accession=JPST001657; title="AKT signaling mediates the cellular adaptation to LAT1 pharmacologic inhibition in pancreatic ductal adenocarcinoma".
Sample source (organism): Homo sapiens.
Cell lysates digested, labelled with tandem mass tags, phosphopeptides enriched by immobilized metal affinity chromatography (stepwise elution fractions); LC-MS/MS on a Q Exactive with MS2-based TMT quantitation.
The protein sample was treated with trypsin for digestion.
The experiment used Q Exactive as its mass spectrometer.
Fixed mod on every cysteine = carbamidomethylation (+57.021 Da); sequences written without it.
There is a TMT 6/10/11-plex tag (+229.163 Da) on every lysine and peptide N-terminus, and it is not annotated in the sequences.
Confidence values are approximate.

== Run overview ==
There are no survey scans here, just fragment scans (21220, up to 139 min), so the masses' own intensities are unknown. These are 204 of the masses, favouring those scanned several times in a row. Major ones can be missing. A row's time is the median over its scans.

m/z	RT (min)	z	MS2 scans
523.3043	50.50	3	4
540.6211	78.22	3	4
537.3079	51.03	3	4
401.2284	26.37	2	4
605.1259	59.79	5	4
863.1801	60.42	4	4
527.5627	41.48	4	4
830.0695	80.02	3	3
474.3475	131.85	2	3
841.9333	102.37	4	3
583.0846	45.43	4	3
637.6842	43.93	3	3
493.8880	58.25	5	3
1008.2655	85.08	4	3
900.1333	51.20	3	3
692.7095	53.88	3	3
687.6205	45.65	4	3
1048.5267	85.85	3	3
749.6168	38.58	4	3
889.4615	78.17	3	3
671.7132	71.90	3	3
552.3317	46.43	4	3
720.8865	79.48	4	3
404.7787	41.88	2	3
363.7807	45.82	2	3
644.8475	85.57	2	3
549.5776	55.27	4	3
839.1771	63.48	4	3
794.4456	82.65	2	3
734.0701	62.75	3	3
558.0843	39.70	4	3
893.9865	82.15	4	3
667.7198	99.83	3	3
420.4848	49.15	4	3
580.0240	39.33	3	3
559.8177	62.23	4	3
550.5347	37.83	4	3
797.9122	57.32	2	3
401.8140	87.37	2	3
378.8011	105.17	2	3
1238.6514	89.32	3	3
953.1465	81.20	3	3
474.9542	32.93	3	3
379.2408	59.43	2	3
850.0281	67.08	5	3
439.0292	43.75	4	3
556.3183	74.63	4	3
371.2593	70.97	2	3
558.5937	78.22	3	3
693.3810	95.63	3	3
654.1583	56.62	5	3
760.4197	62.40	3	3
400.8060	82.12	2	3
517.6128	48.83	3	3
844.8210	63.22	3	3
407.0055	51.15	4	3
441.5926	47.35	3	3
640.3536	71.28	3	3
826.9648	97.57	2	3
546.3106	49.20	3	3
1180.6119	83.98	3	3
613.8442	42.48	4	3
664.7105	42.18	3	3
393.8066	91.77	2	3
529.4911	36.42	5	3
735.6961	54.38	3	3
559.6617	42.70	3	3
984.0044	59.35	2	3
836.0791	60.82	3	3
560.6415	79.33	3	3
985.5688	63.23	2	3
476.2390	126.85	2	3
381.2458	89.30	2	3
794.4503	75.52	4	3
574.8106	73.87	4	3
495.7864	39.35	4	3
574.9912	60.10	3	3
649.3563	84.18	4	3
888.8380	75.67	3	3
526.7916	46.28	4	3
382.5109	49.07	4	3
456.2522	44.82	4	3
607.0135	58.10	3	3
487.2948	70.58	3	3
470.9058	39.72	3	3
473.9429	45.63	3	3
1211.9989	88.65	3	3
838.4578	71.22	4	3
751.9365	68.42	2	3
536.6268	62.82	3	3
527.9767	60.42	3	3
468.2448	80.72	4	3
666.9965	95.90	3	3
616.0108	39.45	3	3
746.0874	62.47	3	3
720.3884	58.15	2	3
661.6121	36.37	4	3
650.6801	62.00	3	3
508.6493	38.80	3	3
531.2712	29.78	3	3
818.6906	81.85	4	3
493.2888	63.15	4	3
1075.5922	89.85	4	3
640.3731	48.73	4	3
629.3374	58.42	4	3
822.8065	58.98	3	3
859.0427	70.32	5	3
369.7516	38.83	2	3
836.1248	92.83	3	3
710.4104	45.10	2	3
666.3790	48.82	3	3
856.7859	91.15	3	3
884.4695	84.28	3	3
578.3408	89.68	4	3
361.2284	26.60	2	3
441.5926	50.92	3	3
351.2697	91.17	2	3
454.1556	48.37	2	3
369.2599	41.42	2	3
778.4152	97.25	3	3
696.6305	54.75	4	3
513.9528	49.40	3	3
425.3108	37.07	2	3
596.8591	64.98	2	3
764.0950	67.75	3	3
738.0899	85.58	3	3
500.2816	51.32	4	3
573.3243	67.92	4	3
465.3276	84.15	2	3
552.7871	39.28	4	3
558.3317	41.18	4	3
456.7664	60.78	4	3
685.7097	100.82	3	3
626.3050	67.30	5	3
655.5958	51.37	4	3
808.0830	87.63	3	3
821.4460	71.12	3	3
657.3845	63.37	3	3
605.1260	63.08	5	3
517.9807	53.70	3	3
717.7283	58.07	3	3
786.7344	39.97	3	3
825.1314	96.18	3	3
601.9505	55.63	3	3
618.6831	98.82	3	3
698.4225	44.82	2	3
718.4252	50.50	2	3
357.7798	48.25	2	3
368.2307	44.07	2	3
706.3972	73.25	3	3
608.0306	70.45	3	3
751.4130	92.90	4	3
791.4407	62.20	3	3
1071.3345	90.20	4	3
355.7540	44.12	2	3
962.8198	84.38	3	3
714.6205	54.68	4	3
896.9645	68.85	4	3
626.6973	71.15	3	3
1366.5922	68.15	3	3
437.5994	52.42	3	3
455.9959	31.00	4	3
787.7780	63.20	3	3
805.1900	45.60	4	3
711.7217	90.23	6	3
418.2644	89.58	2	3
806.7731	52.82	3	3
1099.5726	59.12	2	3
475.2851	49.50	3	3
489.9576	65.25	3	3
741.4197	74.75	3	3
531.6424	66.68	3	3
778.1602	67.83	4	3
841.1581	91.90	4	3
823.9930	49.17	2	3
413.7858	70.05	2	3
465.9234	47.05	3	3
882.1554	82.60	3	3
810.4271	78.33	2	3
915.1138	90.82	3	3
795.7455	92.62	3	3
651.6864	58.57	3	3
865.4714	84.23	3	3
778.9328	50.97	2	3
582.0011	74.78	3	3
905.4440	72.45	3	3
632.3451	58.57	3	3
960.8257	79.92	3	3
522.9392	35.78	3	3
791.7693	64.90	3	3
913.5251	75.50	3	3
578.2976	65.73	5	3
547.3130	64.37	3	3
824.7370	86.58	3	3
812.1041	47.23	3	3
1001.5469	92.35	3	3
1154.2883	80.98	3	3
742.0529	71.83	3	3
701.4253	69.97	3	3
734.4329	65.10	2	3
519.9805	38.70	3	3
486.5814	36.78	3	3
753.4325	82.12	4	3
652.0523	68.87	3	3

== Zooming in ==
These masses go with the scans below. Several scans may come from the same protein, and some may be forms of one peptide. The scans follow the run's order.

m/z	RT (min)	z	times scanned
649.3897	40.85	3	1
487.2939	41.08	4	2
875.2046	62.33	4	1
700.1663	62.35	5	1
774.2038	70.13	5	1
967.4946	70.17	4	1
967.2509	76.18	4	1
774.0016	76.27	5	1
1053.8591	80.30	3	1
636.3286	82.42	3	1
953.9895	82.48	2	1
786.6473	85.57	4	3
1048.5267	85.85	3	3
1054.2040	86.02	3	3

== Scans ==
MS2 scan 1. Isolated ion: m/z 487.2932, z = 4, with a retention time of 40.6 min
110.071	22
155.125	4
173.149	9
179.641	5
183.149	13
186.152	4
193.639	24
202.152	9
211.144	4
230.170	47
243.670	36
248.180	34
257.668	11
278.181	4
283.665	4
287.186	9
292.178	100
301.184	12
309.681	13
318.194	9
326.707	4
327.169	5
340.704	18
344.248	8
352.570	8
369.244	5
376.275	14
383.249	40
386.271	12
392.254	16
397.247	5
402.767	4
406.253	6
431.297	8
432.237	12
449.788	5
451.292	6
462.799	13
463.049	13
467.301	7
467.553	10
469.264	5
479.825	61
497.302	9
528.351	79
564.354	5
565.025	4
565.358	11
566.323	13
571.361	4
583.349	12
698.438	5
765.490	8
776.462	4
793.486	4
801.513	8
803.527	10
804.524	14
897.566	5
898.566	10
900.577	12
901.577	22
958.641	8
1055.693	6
Explained peaks: internal PL-CO (183.15), b1^2+ (193.64), internal PL (211.14), tag ion (230.17), b2^2+ (257.67), b3-H3PO4^2+ (292.18), b4-H3PO4^2+ (340.70), y5^3+ (352.57), y1 (376.28), b1 (386.27), b5-H3PO4^2+ (397.25), y3^2+ (431.30), prec-H3PO4^4+ (462.80), prec-H3PO4^4+ M+1 (463.05), y4^2+ (479.83), b2-NH3 (497.30), y5^2+ (528.35), b3-H3PO4 (583.35), b5-H3PO4 (793.49), y4 (958.64), y5 (1055.69)
Best match: RQS[Phospho]PLPPQKK, 99%
From: Protein SET (SET, Q01105)

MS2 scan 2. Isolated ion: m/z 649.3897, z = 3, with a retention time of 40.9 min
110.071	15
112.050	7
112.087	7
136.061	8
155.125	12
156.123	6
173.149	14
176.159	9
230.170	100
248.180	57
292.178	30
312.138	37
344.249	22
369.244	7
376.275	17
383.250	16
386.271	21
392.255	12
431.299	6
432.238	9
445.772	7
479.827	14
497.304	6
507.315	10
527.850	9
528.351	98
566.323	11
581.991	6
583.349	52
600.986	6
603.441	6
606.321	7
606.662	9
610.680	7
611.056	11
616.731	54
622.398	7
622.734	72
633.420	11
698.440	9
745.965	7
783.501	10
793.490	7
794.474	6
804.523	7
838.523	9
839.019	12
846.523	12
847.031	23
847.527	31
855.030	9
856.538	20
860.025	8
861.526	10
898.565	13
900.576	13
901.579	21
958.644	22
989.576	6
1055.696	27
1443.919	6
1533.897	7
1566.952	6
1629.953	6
The same neutral mass as scan 1, in a different charge state and at about the same time. Shared peaks include that scan's b1, y1, y3^2+, y4, y4^2+, y5 and y5^2+.
Explained peaks: Imm-R-NH3 (112.09), tag ion (230.17), b3-H3PO4^2+ (292.18), y1 (376.28), b1 (386.27), y3^2+ (431.30), b6-H3PO4^2+ (445.77), y4^2+ (479.83), b2-NH3 (497.30), y5^2+ (528.35), b3-H3PO4 (583.35), prec-H3PO4^3+ (616.73), y7^2+ (633.42), b5-H3PO4 (793.49), y4 (958.64), y5 (1055.70)
Best match: RQS[Phospho]PLPPQKK, 99%
From: Protein SET (SET, Q01105)

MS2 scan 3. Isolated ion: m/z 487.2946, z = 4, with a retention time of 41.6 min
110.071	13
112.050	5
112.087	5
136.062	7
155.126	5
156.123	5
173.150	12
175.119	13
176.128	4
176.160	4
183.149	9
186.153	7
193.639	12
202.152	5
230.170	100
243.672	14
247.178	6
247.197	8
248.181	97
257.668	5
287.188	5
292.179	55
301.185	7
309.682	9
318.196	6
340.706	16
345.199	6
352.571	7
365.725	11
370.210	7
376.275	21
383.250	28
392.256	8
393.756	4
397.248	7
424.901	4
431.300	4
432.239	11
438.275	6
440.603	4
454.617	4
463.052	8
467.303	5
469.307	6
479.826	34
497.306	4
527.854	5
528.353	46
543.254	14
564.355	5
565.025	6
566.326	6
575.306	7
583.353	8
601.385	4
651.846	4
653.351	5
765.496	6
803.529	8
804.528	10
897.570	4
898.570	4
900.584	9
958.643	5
Same neutral mass as scan 2, in a different charge state. Recurring here: scan 2's y1, y3^2+, y4, y4^2+ and y5^2+.
Explained peaks: Imm-R-NH3 (112.09), b1^2+ (193.64), tag ion (230.17), b2^2+ (257.67), b3-H3PO4^2+ (292.18), b4-H3PO4^2+ (340.71), y5^3+ (352.57), y1 (376.28), b5-H3PO4^2+ (397.25), y3^2+ (431.30), y4^2+ (479.83), b2-NH3 (497.31), y5^2+ (528.35), b3-H3PO4 (583.35), y4 (958.64)
Best match: RQS[Phospho]PLPPQKK, 99%
From: Protein SET (SET, Q01105)

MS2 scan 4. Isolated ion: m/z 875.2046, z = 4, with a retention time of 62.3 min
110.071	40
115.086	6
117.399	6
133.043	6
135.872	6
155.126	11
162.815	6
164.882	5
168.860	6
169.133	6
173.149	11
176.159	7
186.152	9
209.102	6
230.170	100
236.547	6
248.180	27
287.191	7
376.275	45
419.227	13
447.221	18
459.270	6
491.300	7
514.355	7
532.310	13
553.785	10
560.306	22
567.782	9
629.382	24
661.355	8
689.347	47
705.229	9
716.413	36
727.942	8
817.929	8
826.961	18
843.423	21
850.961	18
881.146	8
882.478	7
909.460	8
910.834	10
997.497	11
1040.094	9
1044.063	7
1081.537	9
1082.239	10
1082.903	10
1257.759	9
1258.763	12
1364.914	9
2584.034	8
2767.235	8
Explained peaks: Imm-H (110.07), Imm-C(cam) (133.04), tag ion (230.17), b1 (287.19), y1 (376.28), a2 (419.23), b2 (447.22), y2 (491.30), a3 (532.31), b3 (560.31), b9^2+ (567.78), y7^2+ (629.38), a4 (661.36), b4 (689.35), y4 (716.41), b6 (843.42), b8 (997.50), y15-H3PO4^2+ (1040.09), y7 (1257.76), y7 M+1 (1258.76)
Best match: GCIEPGPGHWGELSRT[Phospho]PVPSKPQDK with an M+1 precursor, 65% or GCIEPGPGHWGELS[Phospho]RTPVPSKPQDK with an M+1 precursor, 30%
The peaks do not settle the modification site.
From: Coiled-coil domain-containing protein 97 (CCDC97, Q96F63)

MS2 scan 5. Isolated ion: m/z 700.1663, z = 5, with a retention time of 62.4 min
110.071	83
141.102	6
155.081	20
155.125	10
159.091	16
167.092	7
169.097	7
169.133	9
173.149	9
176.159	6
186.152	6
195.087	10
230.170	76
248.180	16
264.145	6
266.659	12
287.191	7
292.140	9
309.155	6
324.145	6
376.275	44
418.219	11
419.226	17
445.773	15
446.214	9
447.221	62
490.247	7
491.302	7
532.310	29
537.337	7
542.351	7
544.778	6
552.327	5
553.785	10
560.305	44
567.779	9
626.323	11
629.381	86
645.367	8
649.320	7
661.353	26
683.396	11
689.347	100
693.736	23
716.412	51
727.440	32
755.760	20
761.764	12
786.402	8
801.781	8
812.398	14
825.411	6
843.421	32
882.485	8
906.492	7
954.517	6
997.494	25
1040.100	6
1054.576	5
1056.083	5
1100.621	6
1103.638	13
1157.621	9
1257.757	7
Explained peaks: Imm-H (110.07), internal PG (155.08), Imm-W (159.09), internal GH-CO (167.09), internal GH (195.09), tag ion (230.17), b1 (287.19), internal PGH (292.14), internal PGPG (309.16), internal HW (324.15), y1 (376.28), a2 (419.23), internal PGPGH (446.21), b2 (447.22), y2 (491.30), a3 (532.31), y5^2+ (537.34), internal PSK (542.35), b3 (560.31), b9^2+ (567.78), y7^2+ (629.38), a4 (661.35), b4 (689.35), y4 (716.41), y9^2+ (727.44), b5 (786.40), b6-H2O (825.41), b6 (843.42), internal PSKPQD (882.49), b8 (997.49), y15-H3PO4^2+ (1040.10), y7 (1257.76)
Best match: GCIEPGPGHWGELSRT[Phospho]PVPSKPQDK, 80% or GCIEPGPGHWGELS[Phospho]RTPVPSKPQDK, 20%
The peaks do not settle the modification site.
From: Coiled-coil domain-containing protein 97 (CCDC97, Q96F63)

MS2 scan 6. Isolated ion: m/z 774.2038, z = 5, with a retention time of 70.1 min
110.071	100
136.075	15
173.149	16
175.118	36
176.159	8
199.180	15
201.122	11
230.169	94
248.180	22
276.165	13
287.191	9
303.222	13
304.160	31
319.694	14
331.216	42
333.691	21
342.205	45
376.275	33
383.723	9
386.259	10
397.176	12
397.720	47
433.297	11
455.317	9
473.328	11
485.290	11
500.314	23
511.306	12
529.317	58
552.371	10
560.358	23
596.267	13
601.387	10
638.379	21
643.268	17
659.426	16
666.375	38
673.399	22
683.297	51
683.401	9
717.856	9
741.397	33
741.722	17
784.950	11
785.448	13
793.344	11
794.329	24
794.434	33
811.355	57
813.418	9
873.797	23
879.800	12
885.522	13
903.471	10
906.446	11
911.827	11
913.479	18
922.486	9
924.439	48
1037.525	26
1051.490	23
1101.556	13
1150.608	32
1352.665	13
Explained peaks: Imm-H (110.07), Imm-Y (136.08), y1 (175.12), internal LS (201.12), tag ion (230.17), a1 (303.22), y2 (304.16), b1 (331.22), b4^2+ (333.69), y6-H2O^2+ (397.18), b5^2+ (397.72), internal PK (455.32), b3-H2O (511.31), b3 (529.32), internal PPK (552.37), y4 (596.27), a4 (638.38), b4 (666.38), b8^2+ (673.40), y5 (683.30), b11-H3PO4^2+ (784.95), b11-H3PO4^2+ M+1 (785.45), y6-H2O (793.34), y6-NH3 (794.33), b5 (794.43), y6 (811.36), y7 (924.44), y8 (1037.53), y9 (1150.61), y11 (1352.67)
Best match: TPTHQPPKPGS[Phospho]PGRPACPLSN[Deamidated]LLLQSYEER, 60% or TPTHQPPKPGS[Phospho]PGRPACPLSNLLLQSYEER with an M+1 precursor, 25%
Either deamidation, or the instrument picked a heavier isotope.
From: Coiled-coil domain-containing protein 97 (CCDC97, Q96F63)

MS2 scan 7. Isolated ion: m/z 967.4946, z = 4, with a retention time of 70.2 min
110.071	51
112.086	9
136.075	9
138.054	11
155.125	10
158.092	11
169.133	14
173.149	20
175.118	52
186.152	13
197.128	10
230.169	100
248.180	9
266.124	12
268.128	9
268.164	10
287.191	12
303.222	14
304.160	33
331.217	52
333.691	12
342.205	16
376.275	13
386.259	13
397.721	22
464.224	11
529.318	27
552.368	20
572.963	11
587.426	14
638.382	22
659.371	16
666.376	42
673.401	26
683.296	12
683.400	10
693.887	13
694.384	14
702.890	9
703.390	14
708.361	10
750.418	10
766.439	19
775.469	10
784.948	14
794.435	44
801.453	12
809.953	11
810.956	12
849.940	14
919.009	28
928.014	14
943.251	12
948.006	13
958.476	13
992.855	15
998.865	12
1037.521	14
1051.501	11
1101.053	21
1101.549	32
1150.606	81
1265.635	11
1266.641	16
Explained peaks: Imm-H (110.07), Imm-R-NH3 (112.09), Imm-Y (136.08), y1-NH3 (158.09), y1 (175.12), tag ion (230.17), internal HQ (266.12), a1 (303.22), y2 (304.16), b1 (331.22), b4^2+ (333.69), b5^2+ (397.72), internal PTHQ (464.22), b3 (529.32), internal PPK (552.37), a4 (638.38), b4 (666.38), b8^2+ (673.40), y5 (683.30), a5 (766.44), b11-H3PO4^2+ (784.95), b5 (794.44), y8 (1037.52), y19^2+ (1101.05), y19^2+ M+1 (1101.55), y9 (1150.61), y10 (1265.64), y10 M+1 (1266.64)
Best match: TPTHQPPKPGS[Phospho]PGRPACPLSN[Deamidated]LLLQSYEER, 90%
From: Coiled-coil domain-containing protein 97 (CCDC97, Q96F63)

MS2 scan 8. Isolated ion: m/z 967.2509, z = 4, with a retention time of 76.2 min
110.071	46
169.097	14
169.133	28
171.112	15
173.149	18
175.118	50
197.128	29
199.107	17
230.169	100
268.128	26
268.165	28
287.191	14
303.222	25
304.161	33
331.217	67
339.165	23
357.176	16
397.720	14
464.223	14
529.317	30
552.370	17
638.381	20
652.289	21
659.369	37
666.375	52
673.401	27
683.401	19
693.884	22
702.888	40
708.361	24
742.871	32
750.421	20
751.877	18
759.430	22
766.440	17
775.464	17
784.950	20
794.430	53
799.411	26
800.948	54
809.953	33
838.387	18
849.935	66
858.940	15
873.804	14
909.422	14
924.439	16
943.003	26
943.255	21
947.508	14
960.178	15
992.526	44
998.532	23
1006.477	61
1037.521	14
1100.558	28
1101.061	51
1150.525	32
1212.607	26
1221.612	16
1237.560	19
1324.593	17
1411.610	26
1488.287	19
Compared with scan 7, this peptide measures about 0.97 Da lighter. The peaks in common include that scan's b3, b4, b5, b5^2+, b8^2+, y1, y2 and y8. Shifted by that mass, divided by the ion's charge: scan 7's y19^2+ to 1100.56.
Explained peaks: Imm-H (110.07), y1 (175.12), tag ion (230.17), a1 (303.22), y2 (304.16), b1 (331.22), b5^2+ (397.72), internal PTHQ (464.22), b3 (529.32), internal PPK (552.37), a4 (638.38), b4 (666.38), b8^2+ (673.40), a5 (766.44), b11-H3PO4^2+ (784.95), b5 (794.43), y7 (924.44), y8 (1037.52), y19^2+ (1100.56), y19^2+ M+1 (1101.06)
Best match: TPTHQPPKPGS[Phospho]PGRPACPLSNLLLQSYEER, 90%
From: Coiled-coil domain-containing protein 97 (CCDC97, Q96F63)

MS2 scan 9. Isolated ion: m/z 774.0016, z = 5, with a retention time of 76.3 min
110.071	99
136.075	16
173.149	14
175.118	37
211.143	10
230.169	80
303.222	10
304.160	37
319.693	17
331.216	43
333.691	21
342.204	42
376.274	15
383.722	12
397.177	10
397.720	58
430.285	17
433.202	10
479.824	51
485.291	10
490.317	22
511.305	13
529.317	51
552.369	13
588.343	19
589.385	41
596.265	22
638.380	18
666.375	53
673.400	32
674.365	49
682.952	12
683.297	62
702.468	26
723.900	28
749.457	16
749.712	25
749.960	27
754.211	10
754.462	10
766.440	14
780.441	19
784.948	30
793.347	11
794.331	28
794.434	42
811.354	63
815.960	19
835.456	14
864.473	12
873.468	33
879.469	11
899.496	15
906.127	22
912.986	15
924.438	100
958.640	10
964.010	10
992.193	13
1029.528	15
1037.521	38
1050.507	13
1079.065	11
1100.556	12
Same neutral mass as scan 8, at another charge and at about the same time. Shared peaks include scan 8's b5, b5^2+, b8^2+, y1, y2, y7, y8 and y19^2+.
Explained peaks: Imm-H (110.07), Imm-Y (136.08), y1 (175.12), internal PL (211.14), tag ion (230.17), a1 (303.22), y2 (304.16), b1 (331.22), b4^2+ (333.69), y6-H2O^2+ (397.18), b5^2+ (397.72), y3 (433.20), b3-H2O (511.31), b3 (529.32), internal PPK (552.37), y4 (596.27), a4 (638.38), b4 (666.38), b8^2+ (673.40), y5 (683.30), a5 (766.44), b11-H3PO4^2+ (784.95), y6-H2O (793.35), y6-NH3 (794.33), b5 (794.43), y6 (811.35), b6-H2O (873.47), b21^3+ (906.13), y7 (924.44), y8 (1037.52), y19^2+ (1100.56)
Best match: TPTHQPPKPGS[Phospho]PGRPACPLSNLLLQSYEER, 98%
From: Coiled-coil domain-containing protein 97 (CCDC97, Q96F63)

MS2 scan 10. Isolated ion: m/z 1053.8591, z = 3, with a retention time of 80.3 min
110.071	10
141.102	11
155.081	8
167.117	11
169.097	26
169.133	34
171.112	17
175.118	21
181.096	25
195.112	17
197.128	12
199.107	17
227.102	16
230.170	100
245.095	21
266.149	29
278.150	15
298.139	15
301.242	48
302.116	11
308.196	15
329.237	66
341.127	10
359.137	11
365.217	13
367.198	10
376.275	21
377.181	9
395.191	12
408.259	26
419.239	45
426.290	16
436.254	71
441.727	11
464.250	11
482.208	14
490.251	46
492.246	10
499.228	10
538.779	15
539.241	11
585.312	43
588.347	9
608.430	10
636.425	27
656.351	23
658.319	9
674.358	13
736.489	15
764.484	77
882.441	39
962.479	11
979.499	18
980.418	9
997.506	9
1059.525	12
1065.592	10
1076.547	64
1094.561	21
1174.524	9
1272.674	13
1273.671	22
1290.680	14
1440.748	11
Explained peaks: internal PA-CO (141.10), internal GP (155.08), internal PP-CO (167.12), internal PA (169.10), internal PV-CO (169.13), internal PT-CO (171.11), y1 (175.12), internal PT-H2O (181.10), internal PP (195.11), internal PV (197.13), internal PT (199.11), internal PE (227.10), tag ion (230.17), internal PM[Oxidation] (245.10), internal PAP (266.15), internal PEA (298.14), a1 (301.24), internal PM[Oxidation]G (302.12), internal PPL (308.20), b1 (329.24), internal PTC-H2O (341.13), internal PTC (359.14), internal PAPV (365.22), internal PTPA (367.20), internal PPEA (395.19), y3 (419.24), b2 (426.29), internal PPLQ (436.25), y8-H3PO4^2+ (441.73), internal PTPAP (464.25), y9-H3PO4^2+ (490.25), internal PPPEA (492.25), y10-H3PO4^2+ (538.78), y9^2+ (539.24), y5-H3PO4 (585.31), a4 (608.43), b4 (636.43), y6-H3PO4 (656.35), a5 (736.49), b5 (764.48), y8-H3PO4 (882.44), y9-H3PO4 (979.50), y8 (980.42), b8 (1065.59), y10-H3PO4 (1076.55), y10 (1174.52), y12-H3PO4 (1272.67), y14-H3PO4 (1440.75)
Best match: VPPLQPM[Oxidation]GPTCPTPAPVPPPEAPS[Phospho]PFR, 99%
From: Proline-, glutamic acid- and leucine-rich protein 1 (PELP1, Q8IZL8)

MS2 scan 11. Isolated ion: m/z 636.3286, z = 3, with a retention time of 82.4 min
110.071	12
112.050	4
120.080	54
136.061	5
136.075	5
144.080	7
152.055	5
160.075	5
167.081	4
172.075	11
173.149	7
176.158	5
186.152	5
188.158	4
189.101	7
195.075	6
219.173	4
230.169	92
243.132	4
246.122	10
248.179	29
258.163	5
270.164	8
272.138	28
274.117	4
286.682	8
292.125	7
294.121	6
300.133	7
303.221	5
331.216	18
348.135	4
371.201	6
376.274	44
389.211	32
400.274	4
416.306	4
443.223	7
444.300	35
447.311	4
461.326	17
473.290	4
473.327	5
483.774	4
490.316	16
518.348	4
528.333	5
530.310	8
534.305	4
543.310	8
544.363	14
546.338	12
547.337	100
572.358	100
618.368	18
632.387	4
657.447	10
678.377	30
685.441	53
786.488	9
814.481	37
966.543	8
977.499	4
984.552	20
Explained peaks: Imm-F (120.08), tag ion (230.17), internal LE (243.13), a1 (303.22), b1 (331.22), y1 (376.27), a2 (416.31), b2 (444.30), y2-NH3 (473.29), y2 (490.32), y3-NH3 (530.31), a3 (544.36), y3 (547.34), b3 (572.36), a4 (657.45), y4 (678.38), b4 (685.44), a5 (786.49), b5 (814.48), b7-H3PO4 (984.55)
Best match: TLQLETS[Phospho]FMGNK, 60% or TLQLET[Phospho]SFMGNK, 40%
The peaks do not settle the modification site.
From: Rapamycin-insensitive companion of mTOR (RICTOR, Q6R327)

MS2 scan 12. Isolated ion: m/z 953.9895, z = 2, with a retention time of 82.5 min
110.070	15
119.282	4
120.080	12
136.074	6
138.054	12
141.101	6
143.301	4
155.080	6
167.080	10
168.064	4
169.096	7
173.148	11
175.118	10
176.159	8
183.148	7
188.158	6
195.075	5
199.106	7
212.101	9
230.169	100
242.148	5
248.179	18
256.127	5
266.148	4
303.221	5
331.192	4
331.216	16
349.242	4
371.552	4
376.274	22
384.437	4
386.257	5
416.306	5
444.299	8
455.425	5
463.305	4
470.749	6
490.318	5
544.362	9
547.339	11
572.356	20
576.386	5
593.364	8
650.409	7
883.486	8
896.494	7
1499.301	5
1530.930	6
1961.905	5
Explained peaks: Imm-F (120.08), tag ion (230.17), a1 (303.22), b1 (331.22), y1 (376.27), a2 (416.31), b2 (444.30), y2 (490.32), a3 (544.36), y3 (547.34), b3 (572.36)
Best match: TLQLET[Phospho]SFMGNK, 55% or TLQLETS[Phospho]FMGNK, 45%
The peaks do not settle the modification site.
From: Rapamycin-insensitive companion of mTOR (RICTOR, Q6R327)

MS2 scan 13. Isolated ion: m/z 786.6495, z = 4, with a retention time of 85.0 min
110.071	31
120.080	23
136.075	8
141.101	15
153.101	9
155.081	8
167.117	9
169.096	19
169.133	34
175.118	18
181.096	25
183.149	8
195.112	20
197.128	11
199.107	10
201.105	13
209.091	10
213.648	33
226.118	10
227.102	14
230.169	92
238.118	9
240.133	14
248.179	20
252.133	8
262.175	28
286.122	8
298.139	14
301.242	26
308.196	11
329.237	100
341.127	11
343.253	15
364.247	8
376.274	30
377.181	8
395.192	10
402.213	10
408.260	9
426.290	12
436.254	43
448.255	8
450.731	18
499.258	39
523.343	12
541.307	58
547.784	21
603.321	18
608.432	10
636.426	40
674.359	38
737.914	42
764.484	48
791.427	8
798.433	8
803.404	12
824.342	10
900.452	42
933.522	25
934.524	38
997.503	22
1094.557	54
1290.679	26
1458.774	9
Against scan 10, this peptide measures about 15.99 Da lighter. Shared peaks include scan 10's b1, b2, b4, b5 and y1.
Explained peaks: Imm-F (120.08), internal PA-CO (141.10), internal GP (155.08), internal PP-CO (167.12), internal PA (169.10), internal PV-CO (169.13), y1 (175.12), internal PT-H2O (181.10), internal PP (195.11), internal PV (197.13), internal PT (199.11), internal PE-H2O (209.09), internal QP (226.12), internal PE (227.10), tag ion (230.17), internal PMG (286.12), internal PEA (298.14), a1 (301.24), internal PPL (308.20), b1 (329.24), internal PPEA (395.19), b2 (426.29), internal PPLQ (436.25), y8^2+ (450.73), y9^2+ (499.26), b3 (523.34), y10^2+ (547.78), y5 (603.32), a4 (608.43), b4 (636.43), y6 (674.36), b5 (764.48), y7 (803.40), y8 (900.45), y9 (997.50), y10 (1094.56), y12 (1290.68), y14 (1458.77)
Best match: VPPLQPMGPTCPT[Phospho]PAPVPPPEAPSPFR, 70% or VPPLQPMGPT[Phospho]CPTPAPVPPPEAPSPFR, 25%
The peaks do not settle the modification site.
From: Proline-, glutamic acid- and leucine-rich protein 1 (PELP1, Q8IZL8)

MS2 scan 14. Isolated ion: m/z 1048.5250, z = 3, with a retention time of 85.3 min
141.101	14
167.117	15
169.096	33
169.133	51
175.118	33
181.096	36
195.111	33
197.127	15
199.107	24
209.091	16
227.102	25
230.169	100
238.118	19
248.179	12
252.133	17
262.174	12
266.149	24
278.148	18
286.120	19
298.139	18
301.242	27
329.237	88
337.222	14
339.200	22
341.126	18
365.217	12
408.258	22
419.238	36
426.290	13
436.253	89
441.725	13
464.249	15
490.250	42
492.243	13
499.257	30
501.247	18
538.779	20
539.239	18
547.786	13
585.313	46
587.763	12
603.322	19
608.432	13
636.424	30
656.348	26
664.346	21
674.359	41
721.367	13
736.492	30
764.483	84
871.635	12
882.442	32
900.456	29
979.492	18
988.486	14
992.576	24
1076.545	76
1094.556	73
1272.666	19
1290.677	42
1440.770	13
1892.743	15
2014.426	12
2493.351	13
Against scan 10, the neutral mass is about 16.00 Da lighter. Shared peaks include scan 10's b1, b2, b4, b5, y1, y3 and y9^2+.
Explained peaks: y1 (175.12), tag ion (230.17), internal PAP (266.15), internal PMG (286.12), internal PEA (298.14), a1 (301.24), b1 (329.24), internal PLQ (339.20), internal PAPV (365.22), y3 (419.24), b2 (426.29), internal PPLQ (436.25), y8-H3PO4^2+ (441.73), internal PTPAP (464.25), y9-H3PO4^2+ (490.25), internal PPPEA (492.24), y10-H3PO4^2+ (538.78), y9^2+ (539.24), y5-H3PO4 (585.31), y10^2+ (587.76), a4 (608.43), b4 (636.42), y6-H3PO4 (656.35), internal PPLQPM (664.35), a5 (736.49), b5 (764.48), y8-H3PO4 (882.44), y9-H3PO4 (979.49), b7 (992.58), y10-H3PO4 (1076.55), y12-H3PO4 (1272.67)
Best match: VPPLQPMGPTCPTPAPVPPPEAPS[Phospho]PFR, 85% or VPPLQPMGPTCPT[Phospho]PAPVPPPEAPSPFR, 10%
The peaks do not settle the modification site.
From: Proline-, glutamic acid- and leucine-rich protein 1 (PELP1, Q8IZL8)

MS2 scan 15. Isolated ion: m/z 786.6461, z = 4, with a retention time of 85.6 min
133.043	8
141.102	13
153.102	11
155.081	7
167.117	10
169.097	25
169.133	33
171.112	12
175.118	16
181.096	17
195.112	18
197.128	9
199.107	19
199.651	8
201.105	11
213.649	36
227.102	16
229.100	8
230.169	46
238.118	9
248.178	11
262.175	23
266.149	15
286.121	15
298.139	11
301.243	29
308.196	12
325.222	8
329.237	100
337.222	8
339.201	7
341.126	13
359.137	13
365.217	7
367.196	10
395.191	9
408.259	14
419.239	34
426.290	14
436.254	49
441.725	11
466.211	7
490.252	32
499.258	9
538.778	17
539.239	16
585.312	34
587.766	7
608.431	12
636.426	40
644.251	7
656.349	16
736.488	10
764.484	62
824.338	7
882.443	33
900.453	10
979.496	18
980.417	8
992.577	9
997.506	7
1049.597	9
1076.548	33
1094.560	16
The same neutral mass as scan 14, at another charge and at about the same time. The peaks in common include scan 14's b2, b4, b5, b7, y1, y3, y9^2+ and y10^2+.
Explained peaks: Imm-C(cam) (133.04), internal PA-CO (141.10), internal GP (155.08), internal PP-CO (167.12), internal PA (169.10), internal PV-CO (169.13), internal PT-CO (171.11), y1 (175.12), internal PT-H2O (181.10), internal PP (195.11), internal PV (197.13), internal PT (199.11), internal PM-CO (201.11), internal PE (227.10), internal PM (229.10), tag ion (230.17), internal PAP (266.15), internal PMG (286.12), internal PEA (298.14), a1 (301.24), internal PPL (308.20), b1 (329.24), internal PLQ (339.20), internal PTC-H2O (341.13), internal PTC (359.14), internal PAPV (365.22), internal PTPA (367.20), internal PPEA (395.19), y3 (419.24), b2 (426.29), internal PPLQ (436.25), y8-H3PO4^2+ (441.73), y9-H3PO4^2+ (490.25), y10-H3PO4^2+ (538.78), y9^2+ (539.24), y5-H3PO4 (585.31), y10^2+ (587.77), a4 (608.43), b4 (636.43), internal PMGPTC (644.25), y6-H3PO4 (656.35), a5 (736.49), b5 (764.48), y8-H3PO4 (882.44), y9-H3PO4 (979.50), y8 (980.42), b7 (992.58), b8 (1049.60), y10-H3PO4 (1076.55)
Best match: VPPLQPMGPTCPTPAPVPPPEAPS[Phospho]PFR, 99%
From: Proline-, glutamic acid- and leucine-rich protein 1 (PELP1, Q8IZL8)

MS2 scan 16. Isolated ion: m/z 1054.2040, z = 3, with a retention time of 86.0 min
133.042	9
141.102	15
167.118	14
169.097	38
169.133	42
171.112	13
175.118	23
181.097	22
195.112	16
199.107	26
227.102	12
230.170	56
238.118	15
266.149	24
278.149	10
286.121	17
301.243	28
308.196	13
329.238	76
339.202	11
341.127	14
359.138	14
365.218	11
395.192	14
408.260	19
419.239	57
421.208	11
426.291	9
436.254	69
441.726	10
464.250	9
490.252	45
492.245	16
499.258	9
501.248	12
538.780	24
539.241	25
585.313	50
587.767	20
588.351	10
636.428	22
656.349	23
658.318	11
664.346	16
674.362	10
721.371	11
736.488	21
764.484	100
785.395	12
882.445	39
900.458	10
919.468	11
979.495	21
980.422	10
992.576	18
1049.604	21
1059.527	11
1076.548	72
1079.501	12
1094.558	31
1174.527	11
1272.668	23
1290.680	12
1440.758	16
Explained peaks: Imm-C(cam) (133.04), internal PA-CO (141.10), internal PP-CO (167.12), internal PA (169.10), internal PT-CO (171.11), y1 (175.12), internal PT-H2O (181.10), internal PP (195.11), internal PT (199.11), internal PE (227.10), tag ion (230.17), internal PAP (266.15), a1 (301.24), internal PPL (308.20), b1 (329.24), internal PLQ (339.20), internal PTC-H2O (341.13), internal PTC (359.14), internal PAPV (365.22), internal PPEA (395.19), y3 (419.24), internal PPPE (421.21), b2 (426.29), internal PPLQ (436.25), y8-H3PO4^2+ (441.73), internal PTPAP (464.25), y9-H3PO4^2+ (490.25), internal PPPEA (492.25), y10-H3PO4^2+ (538.78), y9^2+ (539.24), y5-H3PO4 (585.31), y10^2+ (587.77), b4 (636.43), y6-H3PO4 (656.35), a5 (736.49), b5 (764.48), y7-H3PO4 (785.40), y8-H3PO4 (882.45), y9-H3PO4 (979.50), y8 (980.42), y10-H3PO4 (1076.55), y10 (1174.53), y12-H3PO4 (1272.67), y14-H3PO4 (1440.76)
Best match: VPPLQPM[Oxidation]GPTCPTPAPVPPPEAPS[Phospho]PFR with an M+1 precursor, 90%
From: Proline-, glutamic acid- and leucine-rich protein 1 (PELP1, Q8IZL8)

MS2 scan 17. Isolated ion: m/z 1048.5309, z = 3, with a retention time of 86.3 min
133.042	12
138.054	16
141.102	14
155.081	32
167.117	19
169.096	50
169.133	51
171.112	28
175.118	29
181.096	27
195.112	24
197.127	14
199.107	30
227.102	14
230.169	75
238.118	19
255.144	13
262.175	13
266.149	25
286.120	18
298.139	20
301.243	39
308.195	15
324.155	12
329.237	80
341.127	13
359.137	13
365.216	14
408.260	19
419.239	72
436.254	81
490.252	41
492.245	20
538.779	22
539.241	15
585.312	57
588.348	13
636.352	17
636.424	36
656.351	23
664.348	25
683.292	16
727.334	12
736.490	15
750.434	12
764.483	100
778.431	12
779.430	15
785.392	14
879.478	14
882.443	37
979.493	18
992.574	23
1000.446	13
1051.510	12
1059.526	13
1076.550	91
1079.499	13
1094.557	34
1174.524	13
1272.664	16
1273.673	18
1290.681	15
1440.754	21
The same neutral mass as scan 15, at another charge. Shared peaks include scan 15's b1, b4, b5, b7, y1, y3 and y9^2+.
Explained peaks: Imm-C(cam) (133.04), internal PA-CO (141.10), internal GP (155.08), internal PP-CO (167.12), internal PA (169.10), internal PV-CO (169.13), internal PT-CO (171.11), y1 (175.12), internal PT-H2O (181.10), internal PP (195.11), internal PV (197.13), internal PT (199.11), internal PE (227.10), tag ion (230.17), internal PAP (266.15), internal PMG (286.12), internal PEA (298.14), a1 (301.24), internal PPL (308.20), internal PPE (324.16), b1 (329.24), internal PTC-H2O (341.13), internal PTC (359.14), internal PAPV (365.22), y3 (419.24), internal PPLQ (436.25), y9-H3PO4^2+ (490.25), internal PPPEA (492.25), y10-H3PO4^2+ (538.78), y9^2+ (539.24), y5-H3PO4 (585.31), b4 (636.42), y6-H3PO4 (656.35), internal PPLQPM (664.35), y5 (683.29), a5 (736.49), b5 (764.48), y7-H3PO4 (785.39), y8-H3PO4 (882.44), y9-H3PO4 (979.49), b7 (992.57), y10-H3PO4 (1076.55), y10 (1174.52), y12-H3PO4 (1272.66), y12-H3PO4 M+1 (1273.67), y14-H3PO4 (1440.75)
Best match: VPPLQPMGPTCPTPAPVPPPEAPS[Phospho]PFR, 99%
From: Proline-, glutamic acid- and leucine-rich protein 1 (PELP1, Q8IZL8)

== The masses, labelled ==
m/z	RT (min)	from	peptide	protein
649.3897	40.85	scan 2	RQS[Phospho]PLPPQKK	SET
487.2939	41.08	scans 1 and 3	RQS[Phospho]PLPPQKK	SET
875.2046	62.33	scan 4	GCIEPGPGHWGELSRT[Phospho]PVPSKPQDK with an M+1 precursor (site uncertain)	CCDC97
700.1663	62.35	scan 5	GCIEPGPGHWGELSRT[Phospho]PVPSKPQDK (site uncertain)	CCDC97
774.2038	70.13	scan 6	TPTHQPPKPGS[Phospho]PGRPACPLSN[Deamidated]LLLQSYEER (uncertain)	CCDC97
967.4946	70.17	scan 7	TPTHQPPKPGS[Phospho]PGRPACPLSN[Deamidated]LLLQSYEER	CCDC97
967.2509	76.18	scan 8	TPTHQPPKPGS[Phospho]PGRPACPLSNLLLQSYEER	CCDC97
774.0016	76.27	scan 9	TPTHQPPKPGS[Phospho]PGRPACPLSNLLLQSYEER	CCDC97
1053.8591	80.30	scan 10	VPPLQPM[Oxidation]GPTCPTPAPVPPPEAPS[Phospho]PFR	PELP1
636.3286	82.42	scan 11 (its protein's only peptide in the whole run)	TLQLETS[Phospho]FMGNK (site uncertain)	RICTOR (rests on one peptide)
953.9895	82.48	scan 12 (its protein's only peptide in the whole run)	TLQLET[Phospho]SFMGNK (site uncertain)	RICTOR (rests on one peptide)
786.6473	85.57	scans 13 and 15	VPPLQPMGPTCPTPAPVPPPEAPS[Phospho]PFR	PELP1
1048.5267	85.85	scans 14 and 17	VPPLQPMGPTCPTPAPVPPPEAPS[Phospho]PFR	PELP1
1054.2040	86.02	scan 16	VPPLQPM[Oxidation]GPTCPTPAPVPPPEAPS[Phospho]PFR with an M+1 precursor	PELP1

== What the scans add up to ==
- Scans 4, 5, 6, 7, 8 and 9: 2 peptides of Coiled-coil domain-containing protein 97 (CCDC97, Q96F63). These scans cover residues 16-40 and 202-231 of its 343 residues.